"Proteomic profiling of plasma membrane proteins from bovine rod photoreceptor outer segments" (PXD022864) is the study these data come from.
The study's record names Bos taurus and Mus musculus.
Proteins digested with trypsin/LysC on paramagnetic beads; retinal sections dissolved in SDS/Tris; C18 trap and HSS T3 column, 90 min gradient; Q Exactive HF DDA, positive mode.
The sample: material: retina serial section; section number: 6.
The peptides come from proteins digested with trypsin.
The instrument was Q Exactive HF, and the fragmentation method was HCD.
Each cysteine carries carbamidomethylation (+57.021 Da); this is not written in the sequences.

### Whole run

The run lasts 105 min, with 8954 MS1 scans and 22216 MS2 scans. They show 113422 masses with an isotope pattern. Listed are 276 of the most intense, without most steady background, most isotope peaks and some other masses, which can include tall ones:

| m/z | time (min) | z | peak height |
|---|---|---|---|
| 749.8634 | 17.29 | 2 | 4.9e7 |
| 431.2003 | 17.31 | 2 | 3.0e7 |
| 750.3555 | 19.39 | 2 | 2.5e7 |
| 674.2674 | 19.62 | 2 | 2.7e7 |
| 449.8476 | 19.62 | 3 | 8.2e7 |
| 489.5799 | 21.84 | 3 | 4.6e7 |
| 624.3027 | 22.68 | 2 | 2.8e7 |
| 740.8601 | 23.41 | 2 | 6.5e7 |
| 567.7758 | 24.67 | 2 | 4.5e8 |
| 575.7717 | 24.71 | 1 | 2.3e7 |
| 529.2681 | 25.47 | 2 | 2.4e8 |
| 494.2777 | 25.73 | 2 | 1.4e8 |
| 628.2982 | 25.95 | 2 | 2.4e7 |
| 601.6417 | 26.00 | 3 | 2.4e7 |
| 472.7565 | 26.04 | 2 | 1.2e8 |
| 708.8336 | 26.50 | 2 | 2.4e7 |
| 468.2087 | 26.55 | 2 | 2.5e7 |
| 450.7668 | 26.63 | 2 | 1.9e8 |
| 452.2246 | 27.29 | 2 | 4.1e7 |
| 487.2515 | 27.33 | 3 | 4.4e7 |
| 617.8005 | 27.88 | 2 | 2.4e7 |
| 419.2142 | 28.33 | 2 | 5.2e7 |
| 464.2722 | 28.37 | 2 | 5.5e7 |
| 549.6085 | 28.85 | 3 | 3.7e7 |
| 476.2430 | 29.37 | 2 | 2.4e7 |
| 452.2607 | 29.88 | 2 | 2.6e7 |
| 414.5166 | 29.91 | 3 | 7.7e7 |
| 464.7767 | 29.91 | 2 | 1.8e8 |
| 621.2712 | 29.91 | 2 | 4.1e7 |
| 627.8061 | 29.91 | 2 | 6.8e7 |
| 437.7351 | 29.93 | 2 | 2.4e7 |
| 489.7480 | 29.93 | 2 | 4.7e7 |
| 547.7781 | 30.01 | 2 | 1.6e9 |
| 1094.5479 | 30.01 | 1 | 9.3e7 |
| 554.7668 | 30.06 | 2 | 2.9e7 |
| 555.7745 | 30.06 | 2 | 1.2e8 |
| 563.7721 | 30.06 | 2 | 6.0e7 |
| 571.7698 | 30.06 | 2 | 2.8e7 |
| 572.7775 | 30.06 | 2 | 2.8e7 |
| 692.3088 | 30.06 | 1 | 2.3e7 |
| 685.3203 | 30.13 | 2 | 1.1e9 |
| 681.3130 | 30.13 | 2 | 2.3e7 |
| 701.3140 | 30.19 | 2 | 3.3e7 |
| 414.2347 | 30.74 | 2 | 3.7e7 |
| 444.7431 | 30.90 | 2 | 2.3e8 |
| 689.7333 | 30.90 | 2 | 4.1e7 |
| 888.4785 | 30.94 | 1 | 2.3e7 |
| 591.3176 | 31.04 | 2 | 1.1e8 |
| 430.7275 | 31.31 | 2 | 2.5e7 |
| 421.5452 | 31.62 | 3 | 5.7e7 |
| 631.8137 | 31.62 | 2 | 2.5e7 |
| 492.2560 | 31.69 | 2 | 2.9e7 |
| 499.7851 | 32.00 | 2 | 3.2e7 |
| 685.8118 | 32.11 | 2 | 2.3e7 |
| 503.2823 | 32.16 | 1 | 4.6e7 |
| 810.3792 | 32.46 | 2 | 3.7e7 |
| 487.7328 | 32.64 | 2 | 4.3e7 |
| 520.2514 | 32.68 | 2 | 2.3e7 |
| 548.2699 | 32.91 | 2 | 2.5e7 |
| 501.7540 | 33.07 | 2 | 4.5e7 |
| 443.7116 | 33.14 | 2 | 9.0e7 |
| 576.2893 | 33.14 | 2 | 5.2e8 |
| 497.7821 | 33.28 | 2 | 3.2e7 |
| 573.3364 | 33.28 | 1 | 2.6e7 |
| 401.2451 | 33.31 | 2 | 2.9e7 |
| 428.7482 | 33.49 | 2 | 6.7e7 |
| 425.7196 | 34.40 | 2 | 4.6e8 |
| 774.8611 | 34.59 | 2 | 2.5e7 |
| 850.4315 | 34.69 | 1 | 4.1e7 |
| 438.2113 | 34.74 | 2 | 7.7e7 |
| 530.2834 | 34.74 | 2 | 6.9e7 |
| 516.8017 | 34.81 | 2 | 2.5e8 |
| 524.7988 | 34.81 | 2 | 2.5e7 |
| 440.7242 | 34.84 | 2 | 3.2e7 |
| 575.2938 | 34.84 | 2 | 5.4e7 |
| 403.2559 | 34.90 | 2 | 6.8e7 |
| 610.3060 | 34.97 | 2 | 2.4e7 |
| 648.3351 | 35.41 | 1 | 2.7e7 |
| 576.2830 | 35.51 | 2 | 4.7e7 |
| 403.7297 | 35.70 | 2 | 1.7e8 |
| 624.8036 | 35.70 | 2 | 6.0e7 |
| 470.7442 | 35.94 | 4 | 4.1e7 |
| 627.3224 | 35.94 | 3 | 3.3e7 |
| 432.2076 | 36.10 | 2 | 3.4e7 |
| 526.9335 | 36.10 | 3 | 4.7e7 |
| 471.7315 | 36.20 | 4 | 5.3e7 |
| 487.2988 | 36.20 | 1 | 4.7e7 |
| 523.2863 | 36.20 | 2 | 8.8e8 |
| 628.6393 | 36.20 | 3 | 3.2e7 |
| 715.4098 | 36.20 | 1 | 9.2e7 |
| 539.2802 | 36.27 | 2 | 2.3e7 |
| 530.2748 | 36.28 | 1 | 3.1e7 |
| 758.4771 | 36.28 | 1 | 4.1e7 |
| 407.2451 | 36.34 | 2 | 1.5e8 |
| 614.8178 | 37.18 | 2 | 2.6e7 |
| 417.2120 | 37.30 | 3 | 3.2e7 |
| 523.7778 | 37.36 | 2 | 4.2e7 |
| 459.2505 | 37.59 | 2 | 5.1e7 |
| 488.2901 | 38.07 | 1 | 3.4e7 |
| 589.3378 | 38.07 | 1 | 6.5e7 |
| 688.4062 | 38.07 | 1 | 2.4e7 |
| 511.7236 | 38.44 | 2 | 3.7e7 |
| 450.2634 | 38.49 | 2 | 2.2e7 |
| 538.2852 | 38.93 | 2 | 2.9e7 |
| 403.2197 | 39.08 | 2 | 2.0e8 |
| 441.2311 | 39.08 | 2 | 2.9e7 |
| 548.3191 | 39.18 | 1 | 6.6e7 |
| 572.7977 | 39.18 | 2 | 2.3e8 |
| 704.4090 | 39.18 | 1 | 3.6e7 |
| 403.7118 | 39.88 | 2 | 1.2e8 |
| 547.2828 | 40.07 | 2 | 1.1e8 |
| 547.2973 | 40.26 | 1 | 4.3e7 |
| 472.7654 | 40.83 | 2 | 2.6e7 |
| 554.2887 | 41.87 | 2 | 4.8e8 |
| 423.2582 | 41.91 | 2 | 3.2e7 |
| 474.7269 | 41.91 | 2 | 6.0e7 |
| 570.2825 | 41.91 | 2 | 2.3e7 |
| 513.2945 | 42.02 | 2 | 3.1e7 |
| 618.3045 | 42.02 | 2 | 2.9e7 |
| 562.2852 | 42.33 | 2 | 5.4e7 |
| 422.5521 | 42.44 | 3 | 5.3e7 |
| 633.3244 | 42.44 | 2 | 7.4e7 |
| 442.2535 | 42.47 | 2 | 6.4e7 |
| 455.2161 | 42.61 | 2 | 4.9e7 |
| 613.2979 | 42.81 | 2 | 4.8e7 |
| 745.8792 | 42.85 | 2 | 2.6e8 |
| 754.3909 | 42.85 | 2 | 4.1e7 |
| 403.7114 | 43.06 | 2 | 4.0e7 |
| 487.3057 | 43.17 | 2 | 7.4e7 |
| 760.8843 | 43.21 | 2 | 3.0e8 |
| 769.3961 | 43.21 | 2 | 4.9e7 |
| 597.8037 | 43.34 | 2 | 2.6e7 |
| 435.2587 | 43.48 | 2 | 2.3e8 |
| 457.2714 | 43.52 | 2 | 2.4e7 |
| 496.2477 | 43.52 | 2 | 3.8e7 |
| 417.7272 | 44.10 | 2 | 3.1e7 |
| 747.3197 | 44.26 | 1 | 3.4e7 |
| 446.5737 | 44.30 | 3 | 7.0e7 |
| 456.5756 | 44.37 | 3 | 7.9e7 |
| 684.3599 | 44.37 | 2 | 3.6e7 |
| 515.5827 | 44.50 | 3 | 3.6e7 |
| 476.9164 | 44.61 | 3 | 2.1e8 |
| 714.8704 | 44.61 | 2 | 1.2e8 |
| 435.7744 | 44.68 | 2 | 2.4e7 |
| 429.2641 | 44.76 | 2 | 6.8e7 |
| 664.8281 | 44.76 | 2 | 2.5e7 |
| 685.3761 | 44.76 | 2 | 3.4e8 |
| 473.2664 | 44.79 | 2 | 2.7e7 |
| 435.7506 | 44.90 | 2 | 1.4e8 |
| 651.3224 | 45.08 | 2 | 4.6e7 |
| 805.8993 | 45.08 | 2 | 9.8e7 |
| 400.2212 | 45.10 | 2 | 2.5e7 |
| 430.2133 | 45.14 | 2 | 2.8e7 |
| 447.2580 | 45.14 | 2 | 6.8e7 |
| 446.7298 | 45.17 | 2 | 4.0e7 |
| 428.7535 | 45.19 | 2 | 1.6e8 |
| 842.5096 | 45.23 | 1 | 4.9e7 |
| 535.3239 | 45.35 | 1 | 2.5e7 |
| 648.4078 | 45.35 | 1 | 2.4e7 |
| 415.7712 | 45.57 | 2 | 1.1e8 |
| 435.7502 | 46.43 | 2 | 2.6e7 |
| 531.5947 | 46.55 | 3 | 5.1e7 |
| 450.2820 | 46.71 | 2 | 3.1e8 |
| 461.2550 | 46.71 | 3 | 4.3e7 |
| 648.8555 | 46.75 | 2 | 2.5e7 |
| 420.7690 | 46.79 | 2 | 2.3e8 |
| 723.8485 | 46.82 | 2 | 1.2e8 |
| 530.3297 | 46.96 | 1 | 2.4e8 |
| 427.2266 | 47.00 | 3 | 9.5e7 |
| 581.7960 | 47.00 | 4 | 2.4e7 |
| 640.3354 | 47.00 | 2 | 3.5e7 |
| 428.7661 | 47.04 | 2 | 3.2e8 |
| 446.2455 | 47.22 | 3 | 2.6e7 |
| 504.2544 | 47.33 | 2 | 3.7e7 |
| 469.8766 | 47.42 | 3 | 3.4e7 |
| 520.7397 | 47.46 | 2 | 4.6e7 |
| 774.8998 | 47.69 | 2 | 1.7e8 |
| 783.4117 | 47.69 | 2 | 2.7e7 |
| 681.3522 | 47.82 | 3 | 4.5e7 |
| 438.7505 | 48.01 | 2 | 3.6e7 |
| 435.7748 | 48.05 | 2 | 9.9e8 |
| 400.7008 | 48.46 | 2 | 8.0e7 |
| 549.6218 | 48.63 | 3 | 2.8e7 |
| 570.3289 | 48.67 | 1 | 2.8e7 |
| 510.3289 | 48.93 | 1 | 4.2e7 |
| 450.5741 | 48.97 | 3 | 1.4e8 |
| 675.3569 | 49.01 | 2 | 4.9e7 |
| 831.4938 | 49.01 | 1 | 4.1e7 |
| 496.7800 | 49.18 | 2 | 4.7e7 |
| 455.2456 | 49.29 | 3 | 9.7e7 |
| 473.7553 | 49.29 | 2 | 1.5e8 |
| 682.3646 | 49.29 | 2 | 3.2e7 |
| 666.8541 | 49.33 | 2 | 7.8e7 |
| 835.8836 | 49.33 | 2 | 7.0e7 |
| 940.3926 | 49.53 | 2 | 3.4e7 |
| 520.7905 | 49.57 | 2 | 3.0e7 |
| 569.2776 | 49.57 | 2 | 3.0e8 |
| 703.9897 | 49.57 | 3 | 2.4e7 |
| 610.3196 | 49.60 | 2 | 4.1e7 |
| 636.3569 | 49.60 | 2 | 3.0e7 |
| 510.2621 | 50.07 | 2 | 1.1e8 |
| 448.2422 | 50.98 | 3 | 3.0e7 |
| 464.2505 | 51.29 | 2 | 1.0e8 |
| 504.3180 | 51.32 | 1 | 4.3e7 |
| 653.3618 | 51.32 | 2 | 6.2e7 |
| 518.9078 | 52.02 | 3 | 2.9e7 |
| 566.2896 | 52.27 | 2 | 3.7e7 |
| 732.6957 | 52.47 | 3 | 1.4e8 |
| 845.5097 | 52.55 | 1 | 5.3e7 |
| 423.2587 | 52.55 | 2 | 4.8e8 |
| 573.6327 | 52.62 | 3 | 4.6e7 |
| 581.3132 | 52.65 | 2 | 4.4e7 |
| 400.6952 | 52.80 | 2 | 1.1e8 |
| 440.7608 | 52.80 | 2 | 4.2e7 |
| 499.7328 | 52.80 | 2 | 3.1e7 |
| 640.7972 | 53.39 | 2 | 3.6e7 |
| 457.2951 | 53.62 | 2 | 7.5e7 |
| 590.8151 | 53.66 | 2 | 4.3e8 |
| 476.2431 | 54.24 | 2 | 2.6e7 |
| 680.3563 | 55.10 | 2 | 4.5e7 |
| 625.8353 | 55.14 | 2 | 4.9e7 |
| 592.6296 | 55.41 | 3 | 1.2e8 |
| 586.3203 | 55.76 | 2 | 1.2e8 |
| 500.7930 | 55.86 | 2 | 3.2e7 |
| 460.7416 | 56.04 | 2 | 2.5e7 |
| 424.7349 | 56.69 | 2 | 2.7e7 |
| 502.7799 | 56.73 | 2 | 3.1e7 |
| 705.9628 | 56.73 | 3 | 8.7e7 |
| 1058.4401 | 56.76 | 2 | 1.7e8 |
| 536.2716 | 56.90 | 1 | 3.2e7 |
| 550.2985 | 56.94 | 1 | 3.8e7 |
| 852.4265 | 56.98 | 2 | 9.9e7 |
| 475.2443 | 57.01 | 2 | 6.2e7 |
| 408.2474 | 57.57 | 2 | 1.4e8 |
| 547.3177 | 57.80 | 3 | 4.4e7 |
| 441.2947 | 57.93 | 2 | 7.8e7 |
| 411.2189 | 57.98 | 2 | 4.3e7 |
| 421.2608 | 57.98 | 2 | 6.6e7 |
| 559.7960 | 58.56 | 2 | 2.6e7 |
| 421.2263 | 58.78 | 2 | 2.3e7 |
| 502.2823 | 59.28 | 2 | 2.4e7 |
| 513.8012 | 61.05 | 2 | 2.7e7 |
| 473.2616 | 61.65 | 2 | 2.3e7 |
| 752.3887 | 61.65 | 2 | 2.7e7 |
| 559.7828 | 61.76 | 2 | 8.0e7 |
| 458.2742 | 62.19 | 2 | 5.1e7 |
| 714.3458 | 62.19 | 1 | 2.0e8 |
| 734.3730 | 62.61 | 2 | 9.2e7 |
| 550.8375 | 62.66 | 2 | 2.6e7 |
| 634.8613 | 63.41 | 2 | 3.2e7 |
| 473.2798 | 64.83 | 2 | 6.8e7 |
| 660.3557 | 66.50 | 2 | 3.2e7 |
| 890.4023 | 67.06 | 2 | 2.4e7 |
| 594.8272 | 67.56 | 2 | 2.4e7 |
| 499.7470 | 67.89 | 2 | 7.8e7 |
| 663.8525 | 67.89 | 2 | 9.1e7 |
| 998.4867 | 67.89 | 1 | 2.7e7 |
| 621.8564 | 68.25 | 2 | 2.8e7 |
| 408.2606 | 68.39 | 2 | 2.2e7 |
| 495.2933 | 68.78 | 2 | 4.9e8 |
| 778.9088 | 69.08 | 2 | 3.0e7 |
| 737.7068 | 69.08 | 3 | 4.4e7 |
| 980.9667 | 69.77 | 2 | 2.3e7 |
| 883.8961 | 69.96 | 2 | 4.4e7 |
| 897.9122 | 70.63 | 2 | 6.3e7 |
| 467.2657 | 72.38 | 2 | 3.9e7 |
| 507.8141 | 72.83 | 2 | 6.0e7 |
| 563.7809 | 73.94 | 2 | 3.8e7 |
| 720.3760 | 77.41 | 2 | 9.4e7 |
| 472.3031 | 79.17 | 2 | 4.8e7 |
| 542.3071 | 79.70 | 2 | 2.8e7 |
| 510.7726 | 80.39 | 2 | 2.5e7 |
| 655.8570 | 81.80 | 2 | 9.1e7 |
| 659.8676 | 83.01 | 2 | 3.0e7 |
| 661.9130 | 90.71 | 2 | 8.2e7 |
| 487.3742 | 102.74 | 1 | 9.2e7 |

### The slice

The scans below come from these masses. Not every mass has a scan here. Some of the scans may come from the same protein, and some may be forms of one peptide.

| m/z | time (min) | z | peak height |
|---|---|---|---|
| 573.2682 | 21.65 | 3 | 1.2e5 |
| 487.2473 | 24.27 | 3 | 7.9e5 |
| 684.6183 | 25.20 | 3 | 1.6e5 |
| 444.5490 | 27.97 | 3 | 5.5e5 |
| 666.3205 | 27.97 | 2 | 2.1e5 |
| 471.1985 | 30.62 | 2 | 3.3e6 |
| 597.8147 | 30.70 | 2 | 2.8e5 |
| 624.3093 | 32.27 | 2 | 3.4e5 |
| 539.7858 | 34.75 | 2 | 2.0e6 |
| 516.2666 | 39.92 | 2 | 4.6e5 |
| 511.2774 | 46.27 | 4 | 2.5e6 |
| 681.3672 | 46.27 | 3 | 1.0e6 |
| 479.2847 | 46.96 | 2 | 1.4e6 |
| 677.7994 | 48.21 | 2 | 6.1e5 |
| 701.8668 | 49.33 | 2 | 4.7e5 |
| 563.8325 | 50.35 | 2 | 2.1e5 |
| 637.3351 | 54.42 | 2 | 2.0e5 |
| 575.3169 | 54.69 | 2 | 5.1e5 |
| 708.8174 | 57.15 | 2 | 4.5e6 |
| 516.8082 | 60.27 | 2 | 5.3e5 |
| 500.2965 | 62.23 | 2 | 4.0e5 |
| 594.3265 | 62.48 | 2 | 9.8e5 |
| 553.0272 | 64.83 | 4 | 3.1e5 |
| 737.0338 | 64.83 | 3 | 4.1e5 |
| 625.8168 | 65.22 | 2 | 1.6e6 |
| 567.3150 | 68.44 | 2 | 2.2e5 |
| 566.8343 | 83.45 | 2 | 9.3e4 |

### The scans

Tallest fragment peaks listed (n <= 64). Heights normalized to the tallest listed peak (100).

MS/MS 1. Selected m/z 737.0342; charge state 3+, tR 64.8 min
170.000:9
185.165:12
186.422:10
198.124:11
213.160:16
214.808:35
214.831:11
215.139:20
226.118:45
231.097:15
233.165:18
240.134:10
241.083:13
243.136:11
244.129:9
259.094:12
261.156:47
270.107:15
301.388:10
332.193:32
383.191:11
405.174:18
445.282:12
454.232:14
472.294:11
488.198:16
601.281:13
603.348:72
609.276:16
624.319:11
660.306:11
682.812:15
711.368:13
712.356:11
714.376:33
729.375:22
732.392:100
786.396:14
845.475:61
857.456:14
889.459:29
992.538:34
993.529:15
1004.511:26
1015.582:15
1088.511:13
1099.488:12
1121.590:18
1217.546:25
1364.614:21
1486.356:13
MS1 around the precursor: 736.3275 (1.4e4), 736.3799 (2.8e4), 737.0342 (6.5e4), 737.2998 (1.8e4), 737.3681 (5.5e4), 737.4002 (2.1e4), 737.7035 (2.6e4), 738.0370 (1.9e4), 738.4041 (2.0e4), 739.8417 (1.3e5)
Best match: KEDDKLTEEEFIEGTLANK
Certainty: very strong
Alternatives: none close
From: Recoverin (Rcvrn, P34057)
Peak labels:
261.156 → y2 +NK
332.193 → y3 +A
445.282 → y4 +L
603.348 → y6 +GT
732.392 → y7 +E
845.475 → y8 +I
992.538 → y9 +F
1121.590 → y10 +E
488.198 → b4
729.375 → b6 +KL
1088.511 → b9 +TEE
1217.546 → b10 +E
609.276 → b10^2
1364.614 → b11 +F
682.812 → b11^2
244.129 → y2-NH3
714.376 → y7-H2O
240.134 → b2-H2O
711.368 → b6-H2O
712.356 → b6-NH3
215.139 → LT internal
231.097 → TE internal
241.083 → EE-H2O internal
243.136 → IE internal
259.094 → EE internal

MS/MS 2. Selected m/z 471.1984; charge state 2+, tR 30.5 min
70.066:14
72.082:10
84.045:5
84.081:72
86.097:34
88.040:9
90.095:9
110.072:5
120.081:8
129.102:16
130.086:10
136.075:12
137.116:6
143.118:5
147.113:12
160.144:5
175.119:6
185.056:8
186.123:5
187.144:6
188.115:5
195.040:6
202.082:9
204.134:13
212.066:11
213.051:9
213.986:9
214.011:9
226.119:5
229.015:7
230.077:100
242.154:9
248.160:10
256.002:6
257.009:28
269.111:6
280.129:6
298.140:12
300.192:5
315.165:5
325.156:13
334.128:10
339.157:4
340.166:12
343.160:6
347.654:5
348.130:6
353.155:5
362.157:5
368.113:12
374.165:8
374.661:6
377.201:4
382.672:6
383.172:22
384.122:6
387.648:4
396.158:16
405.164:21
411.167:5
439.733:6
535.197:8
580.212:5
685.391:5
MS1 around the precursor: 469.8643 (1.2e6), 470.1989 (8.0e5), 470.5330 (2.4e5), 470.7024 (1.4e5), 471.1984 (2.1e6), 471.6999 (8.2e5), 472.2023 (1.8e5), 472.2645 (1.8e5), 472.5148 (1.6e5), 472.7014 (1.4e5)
Best match: unidentified

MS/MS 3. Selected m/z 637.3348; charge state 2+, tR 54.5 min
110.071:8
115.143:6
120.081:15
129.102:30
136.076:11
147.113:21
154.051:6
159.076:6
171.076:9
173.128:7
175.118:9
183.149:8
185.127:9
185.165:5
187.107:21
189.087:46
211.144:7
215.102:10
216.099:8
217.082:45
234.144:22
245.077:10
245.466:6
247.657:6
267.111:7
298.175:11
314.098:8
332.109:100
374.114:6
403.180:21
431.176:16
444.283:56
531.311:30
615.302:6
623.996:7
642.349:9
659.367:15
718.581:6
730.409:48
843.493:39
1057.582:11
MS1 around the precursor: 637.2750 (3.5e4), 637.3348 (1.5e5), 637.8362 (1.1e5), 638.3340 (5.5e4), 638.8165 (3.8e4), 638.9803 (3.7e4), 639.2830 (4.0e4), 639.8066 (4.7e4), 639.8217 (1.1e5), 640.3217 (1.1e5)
Best match: SEDVLAQSPLSK
Certainty: very strong
Alternatives: none close
From: Sentrin-specific protease 7 (Senp7, Q8BUH8)
Peak labels:
147.113 → y1 +K
234.144 → y2 +S
444.283 → y4 +PL
531.311 → y5 +S
659.367 → y6 +Q
730.409 → y7 +A
843.493 → y8 +L
1057.582 → y10 +DV
217.082 → b2 +SE
332.109 → b3 +D
431.176 → b4 +V
615.302 → b6 +LA
129.102 → y1-H2O
642.349 → y6-NH3
314.098 → b3-H2O
189.087 → a2
403.180 → a4
183.149 → PL-CO internal
185.127 → LA internal
187.107 → DV-CO internal
211.144 → PL internal
215.102 → DV internal
216.099 → QS internal
245.077 → ED internal
298.175 → SPL internal

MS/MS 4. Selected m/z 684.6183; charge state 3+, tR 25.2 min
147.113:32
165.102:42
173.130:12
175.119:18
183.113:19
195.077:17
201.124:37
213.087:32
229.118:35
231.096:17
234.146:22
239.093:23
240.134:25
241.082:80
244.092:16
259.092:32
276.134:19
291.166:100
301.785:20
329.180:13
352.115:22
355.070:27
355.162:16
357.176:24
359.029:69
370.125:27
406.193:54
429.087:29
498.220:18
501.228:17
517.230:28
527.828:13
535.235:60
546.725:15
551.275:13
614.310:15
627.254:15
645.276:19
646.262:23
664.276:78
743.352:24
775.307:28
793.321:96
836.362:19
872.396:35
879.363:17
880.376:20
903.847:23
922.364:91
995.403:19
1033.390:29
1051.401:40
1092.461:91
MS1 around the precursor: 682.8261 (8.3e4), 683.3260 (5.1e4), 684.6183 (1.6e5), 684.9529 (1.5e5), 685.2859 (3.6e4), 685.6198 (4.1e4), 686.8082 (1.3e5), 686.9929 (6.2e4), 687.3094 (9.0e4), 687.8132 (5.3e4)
Best match: LDQKEEEEEEEEEDGSK
Certainty: very strong
Alternatives: none close
From: Activity-dependent neuroprotector homeobox protein (Adnp, Q9Z103)
Peak labels:
147.113 → y1 +K
234.146 → y2 +S
291.166 → y3 +G
406.193 → y4 +D
535.235 → y5 +E
664.276 → y6 +E
793.321 → y7 +E
922.364 → y8 +E
1051.401 → y9 +E
229.118 → b2 +LD
357.176 → b3 +Q
614.310 → b5 +KE
743.352 → b6 +E
872.396 → b7 +E
501.228 → b8^2 +E
517.230 → y5-H2O
646.262 → y6-H2O
775.307 → y7-H2O
1033.390 → y9-H2O
903.847 → y15-NH3^2
201.124 → a2
329.180 → a3
231.096 → EE-CO internal
241.082 → EE-H2O internal
244.092 → DQ internal
259.092 → EE internal

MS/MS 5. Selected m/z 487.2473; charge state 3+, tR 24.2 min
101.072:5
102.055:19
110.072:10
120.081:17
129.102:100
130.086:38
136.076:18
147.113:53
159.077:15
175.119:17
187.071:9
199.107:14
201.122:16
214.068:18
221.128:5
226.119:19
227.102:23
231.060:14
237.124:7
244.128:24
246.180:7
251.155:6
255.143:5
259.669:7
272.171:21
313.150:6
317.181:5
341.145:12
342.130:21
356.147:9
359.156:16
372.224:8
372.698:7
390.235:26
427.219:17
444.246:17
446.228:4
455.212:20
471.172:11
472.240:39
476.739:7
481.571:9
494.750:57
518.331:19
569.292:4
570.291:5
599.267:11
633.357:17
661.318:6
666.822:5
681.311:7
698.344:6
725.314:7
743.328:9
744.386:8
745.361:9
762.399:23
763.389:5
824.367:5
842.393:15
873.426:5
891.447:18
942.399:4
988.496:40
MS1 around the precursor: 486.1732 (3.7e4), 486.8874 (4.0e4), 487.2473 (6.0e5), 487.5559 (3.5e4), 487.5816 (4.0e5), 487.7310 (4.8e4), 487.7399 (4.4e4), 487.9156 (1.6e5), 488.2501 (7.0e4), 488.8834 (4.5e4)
Best match: KDDIPEEDKGSVK
Certainty: very strong
Alternatives: none close
From: Protein FRG1 (Frg1, P97376)
Peak labels:
147.113 → y1 +K
246.180 → y2 +V
390.235 → y4 +GS
518.331 → y5 +K
259.669 → y5^2
633.357 → y6 +D
317.181 → y6^2
762.399 → y7 +E
891.447 → y8 +E
446.228 → y8^2
988.496 → y9 +P
494.750 → y9^2
244.128 → b2 +KD
359.156 → b3 +D
472.240 → b4 +I
569.292 → b5 +P
698.344 → b6 +E
942.399 → b8 +ED
129.102 → y1-H2O
130.086 → y1-NH3
372.224 → y4-H2O
251.155 → y5-NH3^2
744.386 → y7-H2O
372.698 → y7-H2O^2
873.426 → y8-H2O
226.119 → b2-H2O
227.102 → b2-NH3
341.145 → b3-H2O
342.130 → b3-NH3
455.212 → b4-NH3
681.311 → b6-NH3
599.267 → b11-NH3^2
444.246 → a4
481.571 → p-NH3^3
231.060 → DD internal
356.147 → PEE internal
471.172 → PEED internal
102.055 → immonium E

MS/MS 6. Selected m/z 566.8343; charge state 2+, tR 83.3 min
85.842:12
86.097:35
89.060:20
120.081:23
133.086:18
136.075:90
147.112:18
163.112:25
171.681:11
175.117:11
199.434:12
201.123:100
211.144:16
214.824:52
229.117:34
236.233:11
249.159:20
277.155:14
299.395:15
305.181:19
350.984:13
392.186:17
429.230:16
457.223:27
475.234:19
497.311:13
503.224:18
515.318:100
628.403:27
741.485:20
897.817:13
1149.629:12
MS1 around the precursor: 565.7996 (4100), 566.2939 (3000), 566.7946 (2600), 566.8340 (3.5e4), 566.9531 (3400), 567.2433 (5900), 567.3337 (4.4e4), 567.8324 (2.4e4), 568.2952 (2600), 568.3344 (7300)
Best match: DLYLIPLSAK
Certainty: very strong
Alternatives: none close
From: Death-inducer obliterator 1 (Dido1, Q8C9B9)
Peak labels:
147.112 → y1 +K
305.181 → y3 +SA
515.318 → y5 +PL
628.403 → y6 +I
741.485 → y7 +L
229.117 → b2 +DL
392.186 → b3 +Y
497.311 → y5-H2O
249.159 → y5-H2O^2
201.123 → a2
211.144 → IP internal
277.155 → LY internal
86.097 → immonium L/I
136.075 → immonium Y

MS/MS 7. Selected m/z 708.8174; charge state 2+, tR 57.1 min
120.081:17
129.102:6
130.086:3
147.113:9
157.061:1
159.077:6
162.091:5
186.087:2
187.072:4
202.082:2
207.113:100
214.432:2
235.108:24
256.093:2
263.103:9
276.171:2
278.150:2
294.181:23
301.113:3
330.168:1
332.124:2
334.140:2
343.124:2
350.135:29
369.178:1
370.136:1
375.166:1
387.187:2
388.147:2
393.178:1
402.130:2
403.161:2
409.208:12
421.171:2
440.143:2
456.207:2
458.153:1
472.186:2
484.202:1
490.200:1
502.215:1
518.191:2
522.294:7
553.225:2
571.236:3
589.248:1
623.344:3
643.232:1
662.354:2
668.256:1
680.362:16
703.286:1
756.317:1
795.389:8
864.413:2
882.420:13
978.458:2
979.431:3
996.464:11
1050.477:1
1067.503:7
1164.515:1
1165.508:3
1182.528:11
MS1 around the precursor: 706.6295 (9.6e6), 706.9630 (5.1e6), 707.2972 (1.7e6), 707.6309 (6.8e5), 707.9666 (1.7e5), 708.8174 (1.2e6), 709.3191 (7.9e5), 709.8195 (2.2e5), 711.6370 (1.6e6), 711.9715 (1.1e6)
Best match: SFDANSDGTLDFK
Certainty: very strong
Alternatives: none close
From: Recoverin (Rcvrn, P34057)
Peak labels:
147.113 → y1 +K
294.181 → y2 +F
409.208 → y3 +D
522.294 → y4 +L
623.344 → y5 +T
680.362 → y6 +G
795.389 → y7 +D
882.420 → y8 +S
996.464 → y9 +N
1067.503 → y10 +A
1182.528 → y11 +D
235.108 → b2 +SF
350.135 → b3 +D
421.171 → b4 +A
129.102 → y1-H2O
130.086 → y1-NH3
276.171 → y2-H2O
662.354 → y6-H2O
864.413 → y8-H2O
978.458 → y9-H2O
979.431 → y9-NH3
1050.477 → y10-NH3
1164.515 → y11-H2O
1165.508 → y11-NH3
332.124 → b3-H2O
403.161 → b4-H2O
518.191 → b5-NH3
207.113 → a2
393.178 → a4
159.077 → GT internal
186.087 → AN internal
187.072 → DA internal
202.082 → NS internal
263.103 → FD internal
301.113 → DAN internal
330.168 → TLD internal
334.140 → FDA internal
387.187 → DGTL internal
388.147 → DANS internal
120.081 → immonium F

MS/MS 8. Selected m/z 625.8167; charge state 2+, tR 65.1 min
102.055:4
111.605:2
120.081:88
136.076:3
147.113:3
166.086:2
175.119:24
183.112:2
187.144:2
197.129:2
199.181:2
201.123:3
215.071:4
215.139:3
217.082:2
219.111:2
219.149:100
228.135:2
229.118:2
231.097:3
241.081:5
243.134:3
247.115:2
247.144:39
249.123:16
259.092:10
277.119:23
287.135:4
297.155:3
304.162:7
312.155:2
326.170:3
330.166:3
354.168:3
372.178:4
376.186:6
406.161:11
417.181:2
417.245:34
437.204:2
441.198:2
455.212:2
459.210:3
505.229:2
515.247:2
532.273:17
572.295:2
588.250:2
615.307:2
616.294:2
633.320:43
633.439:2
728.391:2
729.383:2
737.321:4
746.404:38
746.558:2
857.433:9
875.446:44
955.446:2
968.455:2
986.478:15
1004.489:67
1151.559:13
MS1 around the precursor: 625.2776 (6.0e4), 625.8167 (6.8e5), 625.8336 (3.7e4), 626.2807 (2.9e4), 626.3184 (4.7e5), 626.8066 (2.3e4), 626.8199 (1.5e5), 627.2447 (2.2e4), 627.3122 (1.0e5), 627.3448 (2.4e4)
Best match: VFEELTDIER
Certainty: very strong
Alternatives: none close
From: Rod cGMP-specific 3',5'-cyclic phosphodiesterase subunit beta (Pde6b, P23440) (or a close relative)
Peak labels:
175.119 → y1 +R
304.162 → y2 +E
417.245 → y3 +I
532.273 → y4 +D
633.320 → y5 +T
746.404 → y6 +L
875.446 → y7 +E
1004.489 → y8 +E
1151.559 → y9 +F
247.144 → b2 +VF
376.186 → b3 +E
505.229 → b4 +E
287.135 → y2-NH3
515.247 → y4-NH3
615.307 → y5-H2O
616.294 → y5-NH3
728.391 → y6-H2O
729.383 → y6-NH3
857.433 → y7-H2O
986.478 → y8-H2O
219.149 → a2
187.144 → LT-CO internal
197.129 → LT-H2O internal
201.123 → DI-CO internal
215.139 → LT internal
217.082 → TD internal
229.118 → DI internal
231.097 → EE-CO internal
241.081 → EE-H2O internal
243.134 → EL internal
249.123 → FE-CO internal
259.092 → EE internal
277.119 → FE internal
312.155 → LTD-H2O internal
330.166 → LTD internal
354.168 → EEL-H2O internal
372.178 → EEL internal
406.161 → FEE internal
459.210 → ELTD internal
102.055 → immonium E
120.081 → immonium F

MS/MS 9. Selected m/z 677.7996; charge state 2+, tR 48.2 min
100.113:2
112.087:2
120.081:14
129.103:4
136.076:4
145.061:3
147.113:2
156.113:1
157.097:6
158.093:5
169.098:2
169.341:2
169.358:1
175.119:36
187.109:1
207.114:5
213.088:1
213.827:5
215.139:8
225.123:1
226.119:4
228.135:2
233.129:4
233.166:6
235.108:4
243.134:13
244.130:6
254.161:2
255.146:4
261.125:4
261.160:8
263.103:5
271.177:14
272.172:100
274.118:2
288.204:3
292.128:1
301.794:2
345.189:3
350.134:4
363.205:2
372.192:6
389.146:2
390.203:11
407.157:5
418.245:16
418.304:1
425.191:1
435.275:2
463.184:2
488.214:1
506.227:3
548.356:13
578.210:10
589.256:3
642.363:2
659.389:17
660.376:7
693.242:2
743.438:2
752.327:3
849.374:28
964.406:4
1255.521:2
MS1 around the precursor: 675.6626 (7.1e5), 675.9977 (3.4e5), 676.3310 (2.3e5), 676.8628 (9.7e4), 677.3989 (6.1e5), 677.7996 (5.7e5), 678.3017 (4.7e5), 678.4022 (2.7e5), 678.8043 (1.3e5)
Best match: VGSFDPYSDDPR
Certainty: very strong
Alternatives: none close
From: LLGL scribble cell polarity complex component 2 (Llgl2, Q3TJ91)
Peak labels:
175.119 → y1 +R
272.172 → y2 +P
589.256 → y5 +SDD
752.327 → y6 +Y
849.374 → y7 +P
425.191 → y7^2
964.406 → y8 +D
1255.521 → y11 +GSF
157.097 → b2 +VG
244.130 → b3 +S
506.227 → b5 +FD
158.093 → y1-NH3
254.161 → y2-H2O
255.146 → y2-NH3
226.119 → b3-H2O
488.214 → b5-H2O
129.103 → a2
145.061 → GS internal
207.114 → SF-CO internal
213.088 → DP internal
233.129 → PY-CO internal
235.108 → SF internal
261.125 → PY internal
263.103 → FD internal
274.118 → GSF-H2O internal
292.128 → GSF internal
350.134 → SFD internal
407.157 → GSFD internal
463.184 → DPYS internal
578.210 → PYSDD internal
112.087 → immonium R-NH3
120.081 → immonium F
136.076 → immonium Y

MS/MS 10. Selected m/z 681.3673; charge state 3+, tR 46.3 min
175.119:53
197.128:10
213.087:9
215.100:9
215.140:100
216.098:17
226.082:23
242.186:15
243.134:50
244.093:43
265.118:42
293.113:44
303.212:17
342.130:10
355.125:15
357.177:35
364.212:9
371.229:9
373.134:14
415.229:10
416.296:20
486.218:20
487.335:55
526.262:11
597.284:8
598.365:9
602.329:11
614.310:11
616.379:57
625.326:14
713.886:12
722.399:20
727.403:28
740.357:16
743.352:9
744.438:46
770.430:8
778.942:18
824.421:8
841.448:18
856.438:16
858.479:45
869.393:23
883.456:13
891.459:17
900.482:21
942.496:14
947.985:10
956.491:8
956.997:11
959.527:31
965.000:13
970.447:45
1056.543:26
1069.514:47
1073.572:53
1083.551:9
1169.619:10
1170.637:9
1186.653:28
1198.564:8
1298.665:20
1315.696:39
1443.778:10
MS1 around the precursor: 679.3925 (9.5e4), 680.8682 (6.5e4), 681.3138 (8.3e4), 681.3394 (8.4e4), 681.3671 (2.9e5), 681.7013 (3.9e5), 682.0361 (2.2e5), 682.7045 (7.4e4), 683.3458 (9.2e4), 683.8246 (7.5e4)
Best match: IENELKEINTNQEALKR
Certainty: very strong
Alternatives: none close
From: V-type proton ATPase 116 kDa subunit a 1 (Atp6v0a1, Q9Z1G4)
Peak labels:
175.119 → y1 +R
303.212 → y2 +K
416.296 → y3 +L
487.335 → y4 +A
616.379 → y5 +E
744.438 → y6 +Q
858.479 → y7 +N
959.527 → y8 +T
1073.572 → y9 +N
1186.653 → y10 +I
1315.696 → y11 +E
1443.778 → y12 +K
722.399 → y12^2
778.942 → y13^2 +L
900.482 → y15^2 +NE
965.000 → y16^2 +E
243.134 → b2 +IE
357.177 → b3 +N
486.218 → b4 +E
727.403 → b6 +LK
856.438 → b7 +E
1298.665 → b11
598.365 → y5-H2O
364.212 → y6-NH3^2
841.448 → y7-NH3
942.496 → y8-NH3
1056.543 → y9-NH3
1169.619 → y10-NH3
713.886 → y12-NH3^2
770.430 → y13-NH3^2
956.491 → y16-NH3^2
215.140 → a2
216.098 → NT internal
226.082 → EN-H2O internal
242.186 → LK internal
244.093 → EN internal
355.125 → ENE-H2O internal
371.229 → ELK internal
373.134 → ENE internal
956.997 → y16-NH3^2 M+1
Probable second peptide in the scan: YEVTEDVYTSR (2+, m/z 681.31): b2 293.113, y4 526.262, y5 625.326, y6 740.357, y8 970.447, y9 1069.514, y10 1198.564

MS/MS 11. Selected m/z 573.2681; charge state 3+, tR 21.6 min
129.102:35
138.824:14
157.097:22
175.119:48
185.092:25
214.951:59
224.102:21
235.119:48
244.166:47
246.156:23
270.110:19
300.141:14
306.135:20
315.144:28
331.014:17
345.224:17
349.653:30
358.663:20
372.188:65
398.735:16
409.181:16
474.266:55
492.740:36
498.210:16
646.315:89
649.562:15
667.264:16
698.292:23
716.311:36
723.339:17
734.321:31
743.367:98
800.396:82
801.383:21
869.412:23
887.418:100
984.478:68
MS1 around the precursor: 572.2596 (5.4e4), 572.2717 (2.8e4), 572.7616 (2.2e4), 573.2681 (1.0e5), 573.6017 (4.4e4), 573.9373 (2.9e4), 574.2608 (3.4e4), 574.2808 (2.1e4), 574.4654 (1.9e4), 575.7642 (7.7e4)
Best match: HPSHSTSPSGPGDEVAR
Certainty: very strong
Alternatives: none close
From: Arfaptin-2 (Arfip2, Q8K221)
Peak labels:
175.119 → y1 +R
246.156 → y2 +A
345.224 → y3 +V
474.266 → y4 +E
646.315 → y6 +GD
743.367 → y7 +P
372.188 → y7^2
800.396 → y8 +G
887.418 → y9 +S
984.478 → y10 +P
492.740 → y10^2
235.119 → b2 +HP
734.321 → b7
869.412 → y9-H2O
315.144 → b6-H2O^2
716.311 → b7-H2O
358.663 → b7-H2O^2
157.097 → PS-CO internal
185.092 → PS internal
270.110 → PGD internal
409.181 → PSHS internal

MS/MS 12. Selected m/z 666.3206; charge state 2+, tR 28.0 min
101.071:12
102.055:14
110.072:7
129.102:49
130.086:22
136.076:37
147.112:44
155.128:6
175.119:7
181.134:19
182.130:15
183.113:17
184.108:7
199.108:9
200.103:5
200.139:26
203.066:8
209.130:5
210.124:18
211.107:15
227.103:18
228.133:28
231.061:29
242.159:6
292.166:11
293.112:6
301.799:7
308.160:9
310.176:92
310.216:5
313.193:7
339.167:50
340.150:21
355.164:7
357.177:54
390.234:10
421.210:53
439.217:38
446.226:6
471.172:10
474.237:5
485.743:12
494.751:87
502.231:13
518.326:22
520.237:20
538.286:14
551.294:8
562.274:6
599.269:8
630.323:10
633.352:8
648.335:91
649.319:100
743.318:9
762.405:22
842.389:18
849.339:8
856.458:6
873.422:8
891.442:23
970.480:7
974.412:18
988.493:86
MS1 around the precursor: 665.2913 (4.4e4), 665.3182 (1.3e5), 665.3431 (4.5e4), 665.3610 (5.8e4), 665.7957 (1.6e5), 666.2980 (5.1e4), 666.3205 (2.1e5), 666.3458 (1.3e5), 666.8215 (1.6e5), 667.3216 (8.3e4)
Against scan 5, the neutral mass is about 128.09 Da lighter. Recurring here: scan 5's y4, y5, y6, y7, y8, y8^2, y9 and y9^2. Shifted by that mass: scan 5's b3 to 231.061 (b2 here).
Best match: DDIPEEDKGSVK
Certainty: very strong
Alternatives: none close
From: Protein FRG1 (Frg1, P97376)
Peak labels:
147.112 → y1 +K
390.234 → y4 +GSV
518.326 → y5 +K
633.352 → y6 +D
762.405 → y7 +E
891.442 → y8 +E
446.226 → y8^2
988.493 → y9 +P
494.751 → y9^2
551.294 → y10^2 +I
231.061 → b2 +DD
129.102 → y1-H2O
130.086 → y1-NH3
873.422 → y8-H2O
970.480 → y9-H2O
485.743 → y9-H2O^2
203.066 → a2
471.172 → PEED internal
599.269 → PEEDK internal
102.055 → immonium E

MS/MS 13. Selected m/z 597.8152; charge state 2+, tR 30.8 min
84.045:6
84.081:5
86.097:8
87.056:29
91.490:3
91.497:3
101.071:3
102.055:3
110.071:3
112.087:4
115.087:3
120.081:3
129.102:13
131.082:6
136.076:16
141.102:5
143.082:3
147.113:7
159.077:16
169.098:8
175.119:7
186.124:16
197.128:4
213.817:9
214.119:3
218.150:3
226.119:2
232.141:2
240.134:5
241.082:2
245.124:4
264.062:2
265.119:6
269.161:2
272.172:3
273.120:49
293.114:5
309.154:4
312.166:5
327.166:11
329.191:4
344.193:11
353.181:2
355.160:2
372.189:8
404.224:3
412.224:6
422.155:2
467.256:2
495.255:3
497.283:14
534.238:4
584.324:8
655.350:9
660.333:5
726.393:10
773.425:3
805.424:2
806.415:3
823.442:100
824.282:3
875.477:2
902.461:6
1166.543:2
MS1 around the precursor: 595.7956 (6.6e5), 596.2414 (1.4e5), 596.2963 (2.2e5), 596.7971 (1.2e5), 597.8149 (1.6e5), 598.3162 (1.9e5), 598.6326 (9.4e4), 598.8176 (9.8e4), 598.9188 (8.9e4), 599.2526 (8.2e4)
Best match: SANVPAASPAPGR
Certainty: very strong
Alternatives: none close
From: Death-inducer obliterator 1 (Dido1, Q8C9B9)
Peak labels:
175.119 → y1 +R
232.141 → y2 +G
329.191 → y3 +P
497.283 → y5 +PA
584.324 → y6 +S
655.350 → y7 +A
726.393 → y8 +A
823.442 → y9 +P
412.224 → y9^2
159.077 → b2 +SA
273.120 → b3 +N
372.189 → b4 +V
312.166 → y3-NH3
805.424 → y9-H2O
806.415 → y9-NH3
355.160 → b4-NH3
131.082 → a2
245.124 → a3
344.193 → a4
115.087 → AA-CO internal
141.102 → PA-CO internal
143.082 → AA internal
169.098 → PA internal
186.124 → NV-CO internal
197.128 → VP internal
214.119 → NV internal
226.119 → APG internal
240.134 → PAA internal
327.166 → PAAS internal
353.181 → SPAP internal
495.255 → PAASPA internal
87.056 → immonium N
112.087 → immonium R-NH3

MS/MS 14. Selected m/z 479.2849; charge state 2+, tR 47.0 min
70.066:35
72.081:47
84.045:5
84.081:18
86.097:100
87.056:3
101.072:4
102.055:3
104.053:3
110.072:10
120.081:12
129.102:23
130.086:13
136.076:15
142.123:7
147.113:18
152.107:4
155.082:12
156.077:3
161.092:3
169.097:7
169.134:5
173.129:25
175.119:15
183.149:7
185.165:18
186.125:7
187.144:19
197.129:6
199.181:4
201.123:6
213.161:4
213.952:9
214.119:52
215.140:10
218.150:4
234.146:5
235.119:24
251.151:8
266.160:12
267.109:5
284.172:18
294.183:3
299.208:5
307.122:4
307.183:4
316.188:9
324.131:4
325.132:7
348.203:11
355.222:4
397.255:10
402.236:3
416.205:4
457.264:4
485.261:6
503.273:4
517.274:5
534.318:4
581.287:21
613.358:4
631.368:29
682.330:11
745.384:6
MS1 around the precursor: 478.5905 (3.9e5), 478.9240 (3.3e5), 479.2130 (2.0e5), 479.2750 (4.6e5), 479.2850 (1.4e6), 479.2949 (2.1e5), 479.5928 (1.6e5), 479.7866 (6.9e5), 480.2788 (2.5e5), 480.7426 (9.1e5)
Best match: GGVIPHIHK
Certainty: very strong
Alternatives: none close
From: Histone H2A.Z (H2az1, P0C0S6) (or a close relative)
Peak labels:
147.113 → y1 +K
284.172 → y2 +H
397.255 → y3 +I
534.318 → y4 +H
631.368 → y5 +P
316.188 → y5^2
214.119 → b3 +GGV
129.102 → y1-H2O
130.086 → y1-NH3
266.160 → y2-H2O
87.056 → a2
186.125 → a3
185.165 → VI-CO internal
213.161 → VI internal
235.119 → PH internal
251.151 → HI internal
348.203 → IPH internal
485.261 → PHIH internal
70.066 → immonium P
72.081 → immonium V
84.081 → immonium K-NH3
86.097 → immonium L/I
110.072 → immonium H

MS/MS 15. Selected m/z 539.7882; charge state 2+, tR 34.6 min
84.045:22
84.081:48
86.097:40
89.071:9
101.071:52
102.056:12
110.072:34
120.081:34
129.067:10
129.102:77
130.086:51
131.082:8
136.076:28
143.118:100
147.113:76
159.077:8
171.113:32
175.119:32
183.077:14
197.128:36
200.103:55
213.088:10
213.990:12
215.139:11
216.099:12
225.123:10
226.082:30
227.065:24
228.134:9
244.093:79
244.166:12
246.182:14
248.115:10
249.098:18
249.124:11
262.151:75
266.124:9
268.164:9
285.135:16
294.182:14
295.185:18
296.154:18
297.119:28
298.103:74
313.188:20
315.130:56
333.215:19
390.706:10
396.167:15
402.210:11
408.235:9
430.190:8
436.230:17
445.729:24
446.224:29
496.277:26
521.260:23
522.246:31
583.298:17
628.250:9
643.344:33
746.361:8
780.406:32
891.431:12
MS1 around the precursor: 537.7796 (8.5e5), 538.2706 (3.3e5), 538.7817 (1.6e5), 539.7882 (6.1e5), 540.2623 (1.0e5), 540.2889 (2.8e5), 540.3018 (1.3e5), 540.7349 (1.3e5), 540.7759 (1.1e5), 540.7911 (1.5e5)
Best match: AVQHFYSVK
Certainty: very strong
Alternatives: none close
From: Steroid hormone receptor ERR2 (Esrrb, Q61539)
Peak labels:
147.113 → y1 +K
246.182 → y2 +V
333.215 → y3 +S
496.277 → y4 +Y
643.344 → y5 +F
780.406 → y6 +H
390.706 → y6^2
171.113 → b2 +AV
436.230 → b4 +QH
583.298 → b5 +F
746.361 → b6 +Y
129.102 → y1-H2O
130.086 → y1-NH3
891.431 → y7-NH3
445.729 → y7-H2O^2
446.224 → y7-NH3^2
143.118 → a2
408.235 → a4
84.045 → immonium Q-NH3
84.081 → immonium K-NH3
101.071 → immonium Q
110.072 → immonium H
120.081 → immonium F
136.076 → immonium Y

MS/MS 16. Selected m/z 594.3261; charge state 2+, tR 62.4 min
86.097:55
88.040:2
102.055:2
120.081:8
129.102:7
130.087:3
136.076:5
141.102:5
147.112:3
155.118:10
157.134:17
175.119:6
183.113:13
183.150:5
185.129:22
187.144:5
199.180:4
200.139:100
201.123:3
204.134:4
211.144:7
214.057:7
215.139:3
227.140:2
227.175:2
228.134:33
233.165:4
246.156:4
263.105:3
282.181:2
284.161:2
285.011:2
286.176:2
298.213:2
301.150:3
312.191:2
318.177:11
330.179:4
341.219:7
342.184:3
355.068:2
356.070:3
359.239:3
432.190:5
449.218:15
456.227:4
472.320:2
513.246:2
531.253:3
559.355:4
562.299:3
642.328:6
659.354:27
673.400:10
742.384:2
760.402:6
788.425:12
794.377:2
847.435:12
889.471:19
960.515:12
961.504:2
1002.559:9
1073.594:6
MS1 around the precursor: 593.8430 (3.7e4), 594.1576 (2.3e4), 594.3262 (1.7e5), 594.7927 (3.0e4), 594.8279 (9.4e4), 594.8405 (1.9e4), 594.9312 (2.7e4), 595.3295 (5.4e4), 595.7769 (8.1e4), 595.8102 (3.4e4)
Best match: NILSTPIMNGK
Certainty: very strong
Alternatives: none close
From: Rod cGMP-specific 3',5'-cyclic phosphodiesterase subunit beta (Pde6b, P23440)
Peak labels:
147.112 → y1 +K
204.134 → y2 +G
318.177 → y3 +N
449.218 → y4 +M
562.299 → y5 +I
659.354 → y6 +P
330.179 → y6^2
760.402 → y7 +T
847.435 → y8 +S
960.515 → y9 +L
1073.594 → y10 +I
228.134 → b2 +NI
341.219 → b3 +L
129.102 → y1-H2O
130.087 → y1-NH3
301.150 → y3-NH3
432.190 → y4-NH3
642.328 → y6-NH3
742.384 → y7-H2O
200.139 → a2
183.113 → LS-H2O internal
183.150 → PI-CO internal
199.180 → IL-CO internal
201.123 → LS internal
211.144 → PI internal
227.175 → IL internal
312.191 → TPI internal
342.184 → PIM internal
456.227 → PIMN internal
513.246 → PIMNG internal
86.097 → immonium L/I
Probable second peptide in the scan: IALTDNSLIAR (2+, m/z 593.84): y1 175.119, b2 185.129, y2 246.156, b3 298.213, y3 359.239, y4 472.320, y5 559.355, y6 673.400, y7 788.425, y8 889.471, y9 1002.559

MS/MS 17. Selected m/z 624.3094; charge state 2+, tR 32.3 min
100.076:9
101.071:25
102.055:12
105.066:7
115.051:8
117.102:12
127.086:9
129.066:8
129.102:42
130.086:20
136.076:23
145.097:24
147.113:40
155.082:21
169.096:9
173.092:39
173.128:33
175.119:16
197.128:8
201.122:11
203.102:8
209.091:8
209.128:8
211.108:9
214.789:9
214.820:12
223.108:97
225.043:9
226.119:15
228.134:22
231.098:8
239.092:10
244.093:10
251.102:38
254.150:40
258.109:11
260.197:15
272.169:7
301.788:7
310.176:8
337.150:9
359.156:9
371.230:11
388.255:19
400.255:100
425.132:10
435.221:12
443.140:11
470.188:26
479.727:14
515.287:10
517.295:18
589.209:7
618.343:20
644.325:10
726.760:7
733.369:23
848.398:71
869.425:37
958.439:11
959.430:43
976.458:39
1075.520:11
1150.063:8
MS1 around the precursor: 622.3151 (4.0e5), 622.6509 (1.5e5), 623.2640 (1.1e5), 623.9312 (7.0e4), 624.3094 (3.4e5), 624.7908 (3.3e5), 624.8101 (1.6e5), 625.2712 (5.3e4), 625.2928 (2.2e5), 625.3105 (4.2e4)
Best match: ATVQDDTEQLK
Certainty: very strong
Alternatives: none close
From: Activity-dependent neuroprotector homeobox protein (Adnp, Q9Z103)
Peak labels:
147.113 → y1 +K
260.197 → y2 +L
388.255 → y3 +Q
517.295 → y4 +E
618.343 → y5 +T
733.369 → y6 +D
848.398 → y7 +D
976.458 → y8 +Q
1075.520 → y9 +V
173.092 → b2 +AT
129.102 → y1-H2O
130.086 → y1-NH3
371.230 → y3-NH3
958.439 → y8-H2O
959.430 → y8-NH3
479.727 → y8-H2O^2
155.082 → b2-H2O
254.150 → b3-H2O
145.097 → a2
359.156 → TEQ internal
101.071 → immonium Q
102.055 → immonium E

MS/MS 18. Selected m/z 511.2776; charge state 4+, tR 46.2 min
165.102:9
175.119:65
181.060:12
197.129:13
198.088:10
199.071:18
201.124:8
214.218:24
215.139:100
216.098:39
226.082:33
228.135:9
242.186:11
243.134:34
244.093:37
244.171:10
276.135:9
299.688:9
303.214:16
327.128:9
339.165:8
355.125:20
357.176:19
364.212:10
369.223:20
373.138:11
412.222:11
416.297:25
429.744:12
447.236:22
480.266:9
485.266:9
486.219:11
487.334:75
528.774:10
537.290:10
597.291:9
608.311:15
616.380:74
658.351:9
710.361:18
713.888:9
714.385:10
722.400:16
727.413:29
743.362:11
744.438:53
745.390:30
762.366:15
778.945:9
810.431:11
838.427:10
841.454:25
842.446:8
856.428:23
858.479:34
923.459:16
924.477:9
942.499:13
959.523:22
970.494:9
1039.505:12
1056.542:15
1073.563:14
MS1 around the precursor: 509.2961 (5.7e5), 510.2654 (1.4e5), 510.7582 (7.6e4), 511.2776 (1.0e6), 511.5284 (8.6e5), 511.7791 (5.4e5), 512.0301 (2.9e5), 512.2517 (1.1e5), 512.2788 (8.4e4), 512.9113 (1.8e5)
Same neutral mass as scan 10, at another charge and at about the same time. Recurring here: scan 10's y4, y5, y6, y7, y8, y9, y12^2 and y13^2.
Best match: IENELKEINTNQEALKR
Certainty: very strong
Alternatives: none close
From: V-type proton ATPase 116 kDa subunit a 1 (Atp6v0a1, Q9Z1G4)
Peak labels:
175.119 → y1 +R
303.214 → y2 +K
416.297 → y3 +L
487.334 → y4 +A
244.171 → y4^2
616.380 → y5 +E
744.438 → y6 +Q
858.479 → y7 +N
429.744 → y7^2
959.523 → y8 +T
480.266 → y8^2
1073.563 → y9 +N
537.290 → y9^2
658.351 → y11^2 +EI
722.400 → y12^2 +K
778.945 → y13^2 +L
243.134 → b2 +IE
357.176 → b3 +N
486.219 → b4 +E
485.266 → b8^2
299.688 → y5-H2O^2
727.413 → y6-NH3
364.212 → y6-NH3^2
841.454 → y7-NH3
942.499 → y8-NH3
1056.542 → y9-NH3
528.774 → y9-NH3^2
713.888 → y12-NH3^2
339.165 → b3-H2O
838.427 → b7-H2O
215.139 → a2
198.088 → NT-H2O internal
216.098 → NT internal
226.082 → EN-H2O internal
228.135 → IN internal
242.186 → LK internal
244.093 → EN internal
355.125 → ENE-H2O internal
373.138 → ENE internal
714.385 → y12-NH3^2 M+1

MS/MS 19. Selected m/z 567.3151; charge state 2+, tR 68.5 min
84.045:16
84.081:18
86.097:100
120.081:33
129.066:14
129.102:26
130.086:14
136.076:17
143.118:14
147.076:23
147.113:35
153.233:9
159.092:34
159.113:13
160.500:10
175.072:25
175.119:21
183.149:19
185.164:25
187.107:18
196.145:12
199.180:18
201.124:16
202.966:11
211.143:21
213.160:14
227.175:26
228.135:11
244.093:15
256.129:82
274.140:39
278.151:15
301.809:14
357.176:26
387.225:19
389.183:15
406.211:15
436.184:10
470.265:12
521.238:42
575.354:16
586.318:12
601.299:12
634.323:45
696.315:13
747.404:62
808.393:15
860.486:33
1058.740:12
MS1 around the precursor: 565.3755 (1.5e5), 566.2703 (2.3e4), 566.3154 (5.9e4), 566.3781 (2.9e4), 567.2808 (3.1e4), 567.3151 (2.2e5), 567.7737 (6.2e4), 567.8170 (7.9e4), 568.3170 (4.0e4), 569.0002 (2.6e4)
Best match: SSVLLLDQMK
Certainty: very strong
Alternatives: none close
From: Protein Aster-B (Gramd1b, Q80TI0)
Peak labels:
147.113 → y1 +K
278.151 → y2 +M
406.211 → y3 +Q
521.238 → y4 +D
634.323 → y5 +L
747.404 → y6 +L
860.486 → y7 +L
175.072 → b2 +SS
274.140 → b3 +V
387.225 → b4 +L
129.102 → y1-H2O
130.086 → y1-NH3
389.183 → y3-NH3
256.129 → b3-H2O
147.076 → a2
159.113 → SV-CO internal
185.164 → VL-CO internal
187.107 → SV internal
199.180 → LL-CO internal
213.160 → VL internal
227.175 → LL internal
244.093 → DQ internal
357.176 → LDQ internal
84.045 → immonium Q-NH3
84.081 → immonium K-NH3
86.097 → immonium L/I

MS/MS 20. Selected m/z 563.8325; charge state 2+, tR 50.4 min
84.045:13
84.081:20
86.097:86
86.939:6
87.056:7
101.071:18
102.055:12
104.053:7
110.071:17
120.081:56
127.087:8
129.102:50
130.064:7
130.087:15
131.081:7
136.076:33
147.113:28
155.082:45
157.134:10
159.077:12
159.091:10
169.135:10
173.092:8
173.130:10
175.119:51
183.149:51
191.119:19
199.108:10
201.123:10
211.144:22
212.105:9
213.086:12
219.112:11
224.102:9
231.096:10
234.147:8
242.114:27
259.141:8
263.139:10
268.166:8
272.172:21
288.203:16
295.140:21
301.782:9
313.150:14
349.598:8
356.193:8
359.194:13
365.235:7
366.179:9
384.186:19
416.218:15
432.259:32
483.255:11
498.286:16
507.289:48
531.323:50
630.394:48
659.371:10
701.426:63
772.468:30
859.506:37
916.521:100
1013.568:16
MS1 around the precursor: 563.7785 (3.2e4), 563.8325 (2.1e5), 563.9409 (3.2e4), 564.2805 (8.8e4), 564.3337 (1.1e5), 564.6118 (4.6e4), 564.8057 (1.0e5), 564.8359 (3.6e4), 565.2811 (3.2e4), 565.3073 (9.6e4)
Best match: LPGSAAVVGVTR
Certainty: very strong
Alternatives: none close
From: Death-inducer obliterator 1 (Dido1, Q8C9B9)
Peak labels:
175.119 → y1 +R
432.259 → y4 +GVT
531.323 → y5 +V
630.394 → y6 +V
701.426 → y7 +A
772.468 → y8 +A
859.506 → y9 +S
916.521 → y10 +G
1013.568 → y11 +P
507.289 → y11^2
211.144 → b2 +LP
268.166 → b3 +G
259.141 → y2-NH3
498.286 → y11-H2O^2
183.149 → a2
127.087 → PG-CO internal
131.081 → SA-CO internal
155.082 → PG internal
159.077 → SA internal
173.130 → VT-CO internal
201.123 → VT internal
224.102 → PGS-H2O internal
242.114 → PGS internal
313.150 → PGSA internal
384.186 → PGSAA internal
483.255 → PGSAAV internal
86.097 → immonium L/I

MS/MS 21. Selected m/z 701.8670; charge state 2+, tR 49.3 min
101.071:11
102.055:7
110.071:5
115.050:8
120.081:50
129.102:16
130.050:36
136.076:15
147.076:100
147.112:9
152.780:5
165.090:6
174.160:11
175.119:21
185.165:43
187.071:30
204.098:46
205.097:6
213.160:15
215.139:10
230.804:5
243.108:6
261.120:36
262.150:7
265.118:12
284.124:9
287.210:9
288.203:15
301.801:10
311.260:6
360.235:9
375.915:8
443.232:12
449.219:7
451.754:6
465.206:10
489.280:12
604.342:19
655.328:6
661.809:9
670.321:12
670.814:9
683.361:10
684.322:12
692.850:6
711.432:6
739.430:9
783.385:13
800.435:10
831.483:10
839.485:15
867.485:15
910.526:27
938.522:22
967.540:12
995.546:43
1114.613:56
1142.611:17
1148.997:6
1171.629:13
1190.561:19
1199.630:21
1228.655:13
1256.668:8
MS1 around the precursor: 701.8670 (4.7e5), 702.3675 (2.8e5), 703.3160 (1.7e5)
Best match: no confident match

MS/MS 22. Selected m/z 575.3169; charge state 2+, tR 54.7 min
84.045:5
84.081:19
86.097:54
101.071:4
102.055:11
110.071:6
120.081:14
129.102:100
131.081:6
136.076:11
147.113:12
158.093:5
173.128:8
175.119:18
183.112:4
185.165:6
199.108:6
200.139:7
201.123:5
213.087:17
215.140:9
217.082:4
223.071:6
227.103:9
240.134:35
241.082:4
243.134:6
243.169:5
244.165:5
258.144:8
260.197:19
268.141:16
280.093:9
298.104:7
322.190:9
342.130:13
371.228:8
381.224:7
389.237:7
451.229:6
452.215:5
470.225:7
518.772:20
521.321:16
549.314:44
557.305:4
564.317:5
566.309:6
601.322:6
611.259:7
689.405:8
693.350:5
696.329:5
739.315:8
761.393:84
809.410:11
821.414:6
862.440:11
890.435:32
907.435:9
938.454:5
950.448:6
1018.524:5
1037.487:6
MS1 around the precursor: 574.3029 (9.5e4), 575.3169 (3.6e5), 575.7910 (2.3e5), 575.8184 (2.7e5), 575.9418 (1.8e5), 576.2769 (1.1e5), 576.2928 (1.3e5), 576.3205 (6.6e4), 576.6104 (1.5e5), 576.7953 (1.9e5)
Best match: (pyro)-QRLPAPDEKI
Certainty: very strong
Alternatives: none close
From: Glycogen phosphorylase, muscle form (Pygm, Q9WUB3)
Peak labels:
260.197 → y2 +KI
389.237 → y3 +E
601.322 → y5 +PD
268.141 → b2 +(pyro)-QR
381.224 → b3 +L
549.314 → b5 +PA
761.393 → b7 +PD
890.435 → b8 +E
1018.524 → b9 +K
243.169 → y2-NH3
371.228 → y3-H2O
84.045 → a1
521.321 → a5
862.440 → a8
566.309 → p-H2O^2
342.130 → PDE internal
470.225 → PDEK internal
84.081 → immonium K-NH3
86.097 → immonium L/I
101.071 → immonium Q
102.055 → immonium E
Probable second peptide in the scan: LSEQELEFR (2+, m/z 575.79): y1 175.119, b2 201.123, y2 322.190, y3 451.229, y4 564.317, y6 821.414, y8 1037.487

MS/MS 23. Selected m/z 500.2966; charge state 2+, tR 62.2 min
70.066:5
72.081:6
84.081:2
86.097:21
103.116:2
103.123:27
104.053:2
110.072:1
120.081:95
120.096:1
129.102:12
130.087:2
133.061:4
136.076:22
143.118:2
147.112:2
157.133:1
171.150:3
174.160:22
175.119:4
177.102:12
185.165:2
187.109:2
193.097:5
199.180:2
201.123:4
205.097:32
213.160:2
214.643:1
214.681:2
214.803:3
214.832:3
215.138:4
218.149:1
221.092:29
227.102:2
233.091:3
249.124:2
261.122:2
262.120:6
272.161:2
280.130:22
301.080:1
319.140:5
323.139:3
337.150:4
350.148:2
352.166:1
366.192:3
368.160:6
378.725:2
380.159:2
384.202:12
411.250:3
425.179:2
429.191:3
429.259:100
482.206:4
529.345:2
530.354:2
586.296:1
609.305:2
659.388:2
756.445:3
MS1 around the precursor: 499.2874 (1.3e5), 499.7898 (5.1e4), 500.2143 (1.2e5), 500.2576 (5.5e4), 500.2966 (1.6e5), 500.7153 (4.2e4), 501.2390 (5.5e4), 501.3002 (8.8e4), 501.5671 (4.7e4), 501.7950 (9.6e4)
Best match: not identified

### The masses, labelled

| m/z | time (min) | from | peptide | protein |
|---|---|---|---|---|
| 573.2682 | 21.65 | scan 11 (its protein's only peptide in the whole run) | HPSHSTSPSGPGDEVAR | Arfip2 (rests on one peptide) |
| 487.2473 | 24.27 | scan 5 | KDDIPEEDKGSVK | Frg1 |
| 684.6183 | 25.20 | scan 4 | LDQKEEEEEEEEEDGSK | Adnp |
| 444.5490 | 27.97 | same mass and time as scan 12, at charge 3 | DDIPEEDKGSVK | Frg1 |
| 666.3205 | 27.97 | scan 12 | DDIPEEDKGSVK | Frg1 |
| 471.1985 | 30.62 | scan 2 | unknown | - |
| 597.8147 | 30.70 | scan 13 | SANVPAASPAPGR | Dido1 |
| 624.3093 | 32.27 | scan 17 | ATVQDDTEQLK | Adnp |
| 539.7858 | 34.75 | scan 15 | AVQHFYSVK | Esrrb |
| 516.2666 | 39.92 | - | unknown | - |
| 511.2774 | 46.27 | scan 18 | IENELKEINTNQEALKR | Atp6v0a1 |
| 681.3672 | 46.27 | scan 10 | IENELKEINTNQEALKR | Atp6v0a1 |
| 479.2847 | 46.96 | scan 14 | GGVIPHIHK | H2az1 (or a close relative) |
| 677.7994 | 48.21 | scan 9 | VGSFDPYSDDPR | Llgl2 |
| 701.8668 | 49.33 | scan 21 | unknown | - |
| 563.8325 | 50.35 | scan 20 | LPGSAAVVGVTR | Dido1 |
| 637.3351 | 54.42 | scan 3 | SEDVLAQSPLSK | Senp7 |
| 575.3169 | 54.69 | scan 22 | (pyro)-QRLPAPDEKI | Pygm |
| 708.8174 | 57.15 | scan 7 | SFDANSDGTLDFK | Rcvrn |
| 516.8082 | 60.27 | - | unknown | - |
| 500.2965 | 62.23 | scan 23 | unknown | - |
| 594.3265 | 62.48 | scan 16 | NILSTPIMNGK | Pde6b |
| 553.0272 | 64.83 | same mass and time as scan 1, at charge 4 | KEDDKLTEEEFIEGTLANK | Rcvrn |
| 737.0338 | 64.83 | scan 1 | KEDDKLTEEEFIEGTLANK | Rcvrn |
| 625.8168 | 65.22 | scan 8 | VFEELTDIER | Pde6b (or a close relative) |
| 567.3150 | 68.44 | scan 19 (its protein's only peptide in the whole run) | SSVLLLDQMK | Gramd1b (rests on one peptide) |
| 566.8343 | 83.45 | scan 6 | DLYLIPLSAK | Dido1 |

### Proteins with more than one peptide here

- Scans 1 and 7: 2 peptides of Recoverin (Rcvrn, P34057). These scans cover residues 72-84 and 162-180 of its 202 residues.
- Scans 4 and 17: 2 peptides of Activity-dependent neuroprotector homeobox protein (Adnp, Q9Z103). These scans cover residues 925-941 and 1023-1033 of its 1108 residues.
- Scans 5 and 12: 2 peptides of Protein FRG1 (Frg1, P97376). These scans cover residues 191-203 of its 258 residues.
- Scans 6, 13 and 20: 3 peptides of Death-inducer obliterator 1 (Dido1, Q8C9B9). These scans cover residues 625-636, 640-652 and 1153-1162 of its 2256 residues.
- Scans 8 and 16: 2 peptides of Rod cGMP-specific 3',5'-cyclic phosphodiesterase subunit beta (Pde6b, P23440). These scans cover residues 174-184 and 246-255 of its 856 residues. 1 of the peptides could also come from a close relative.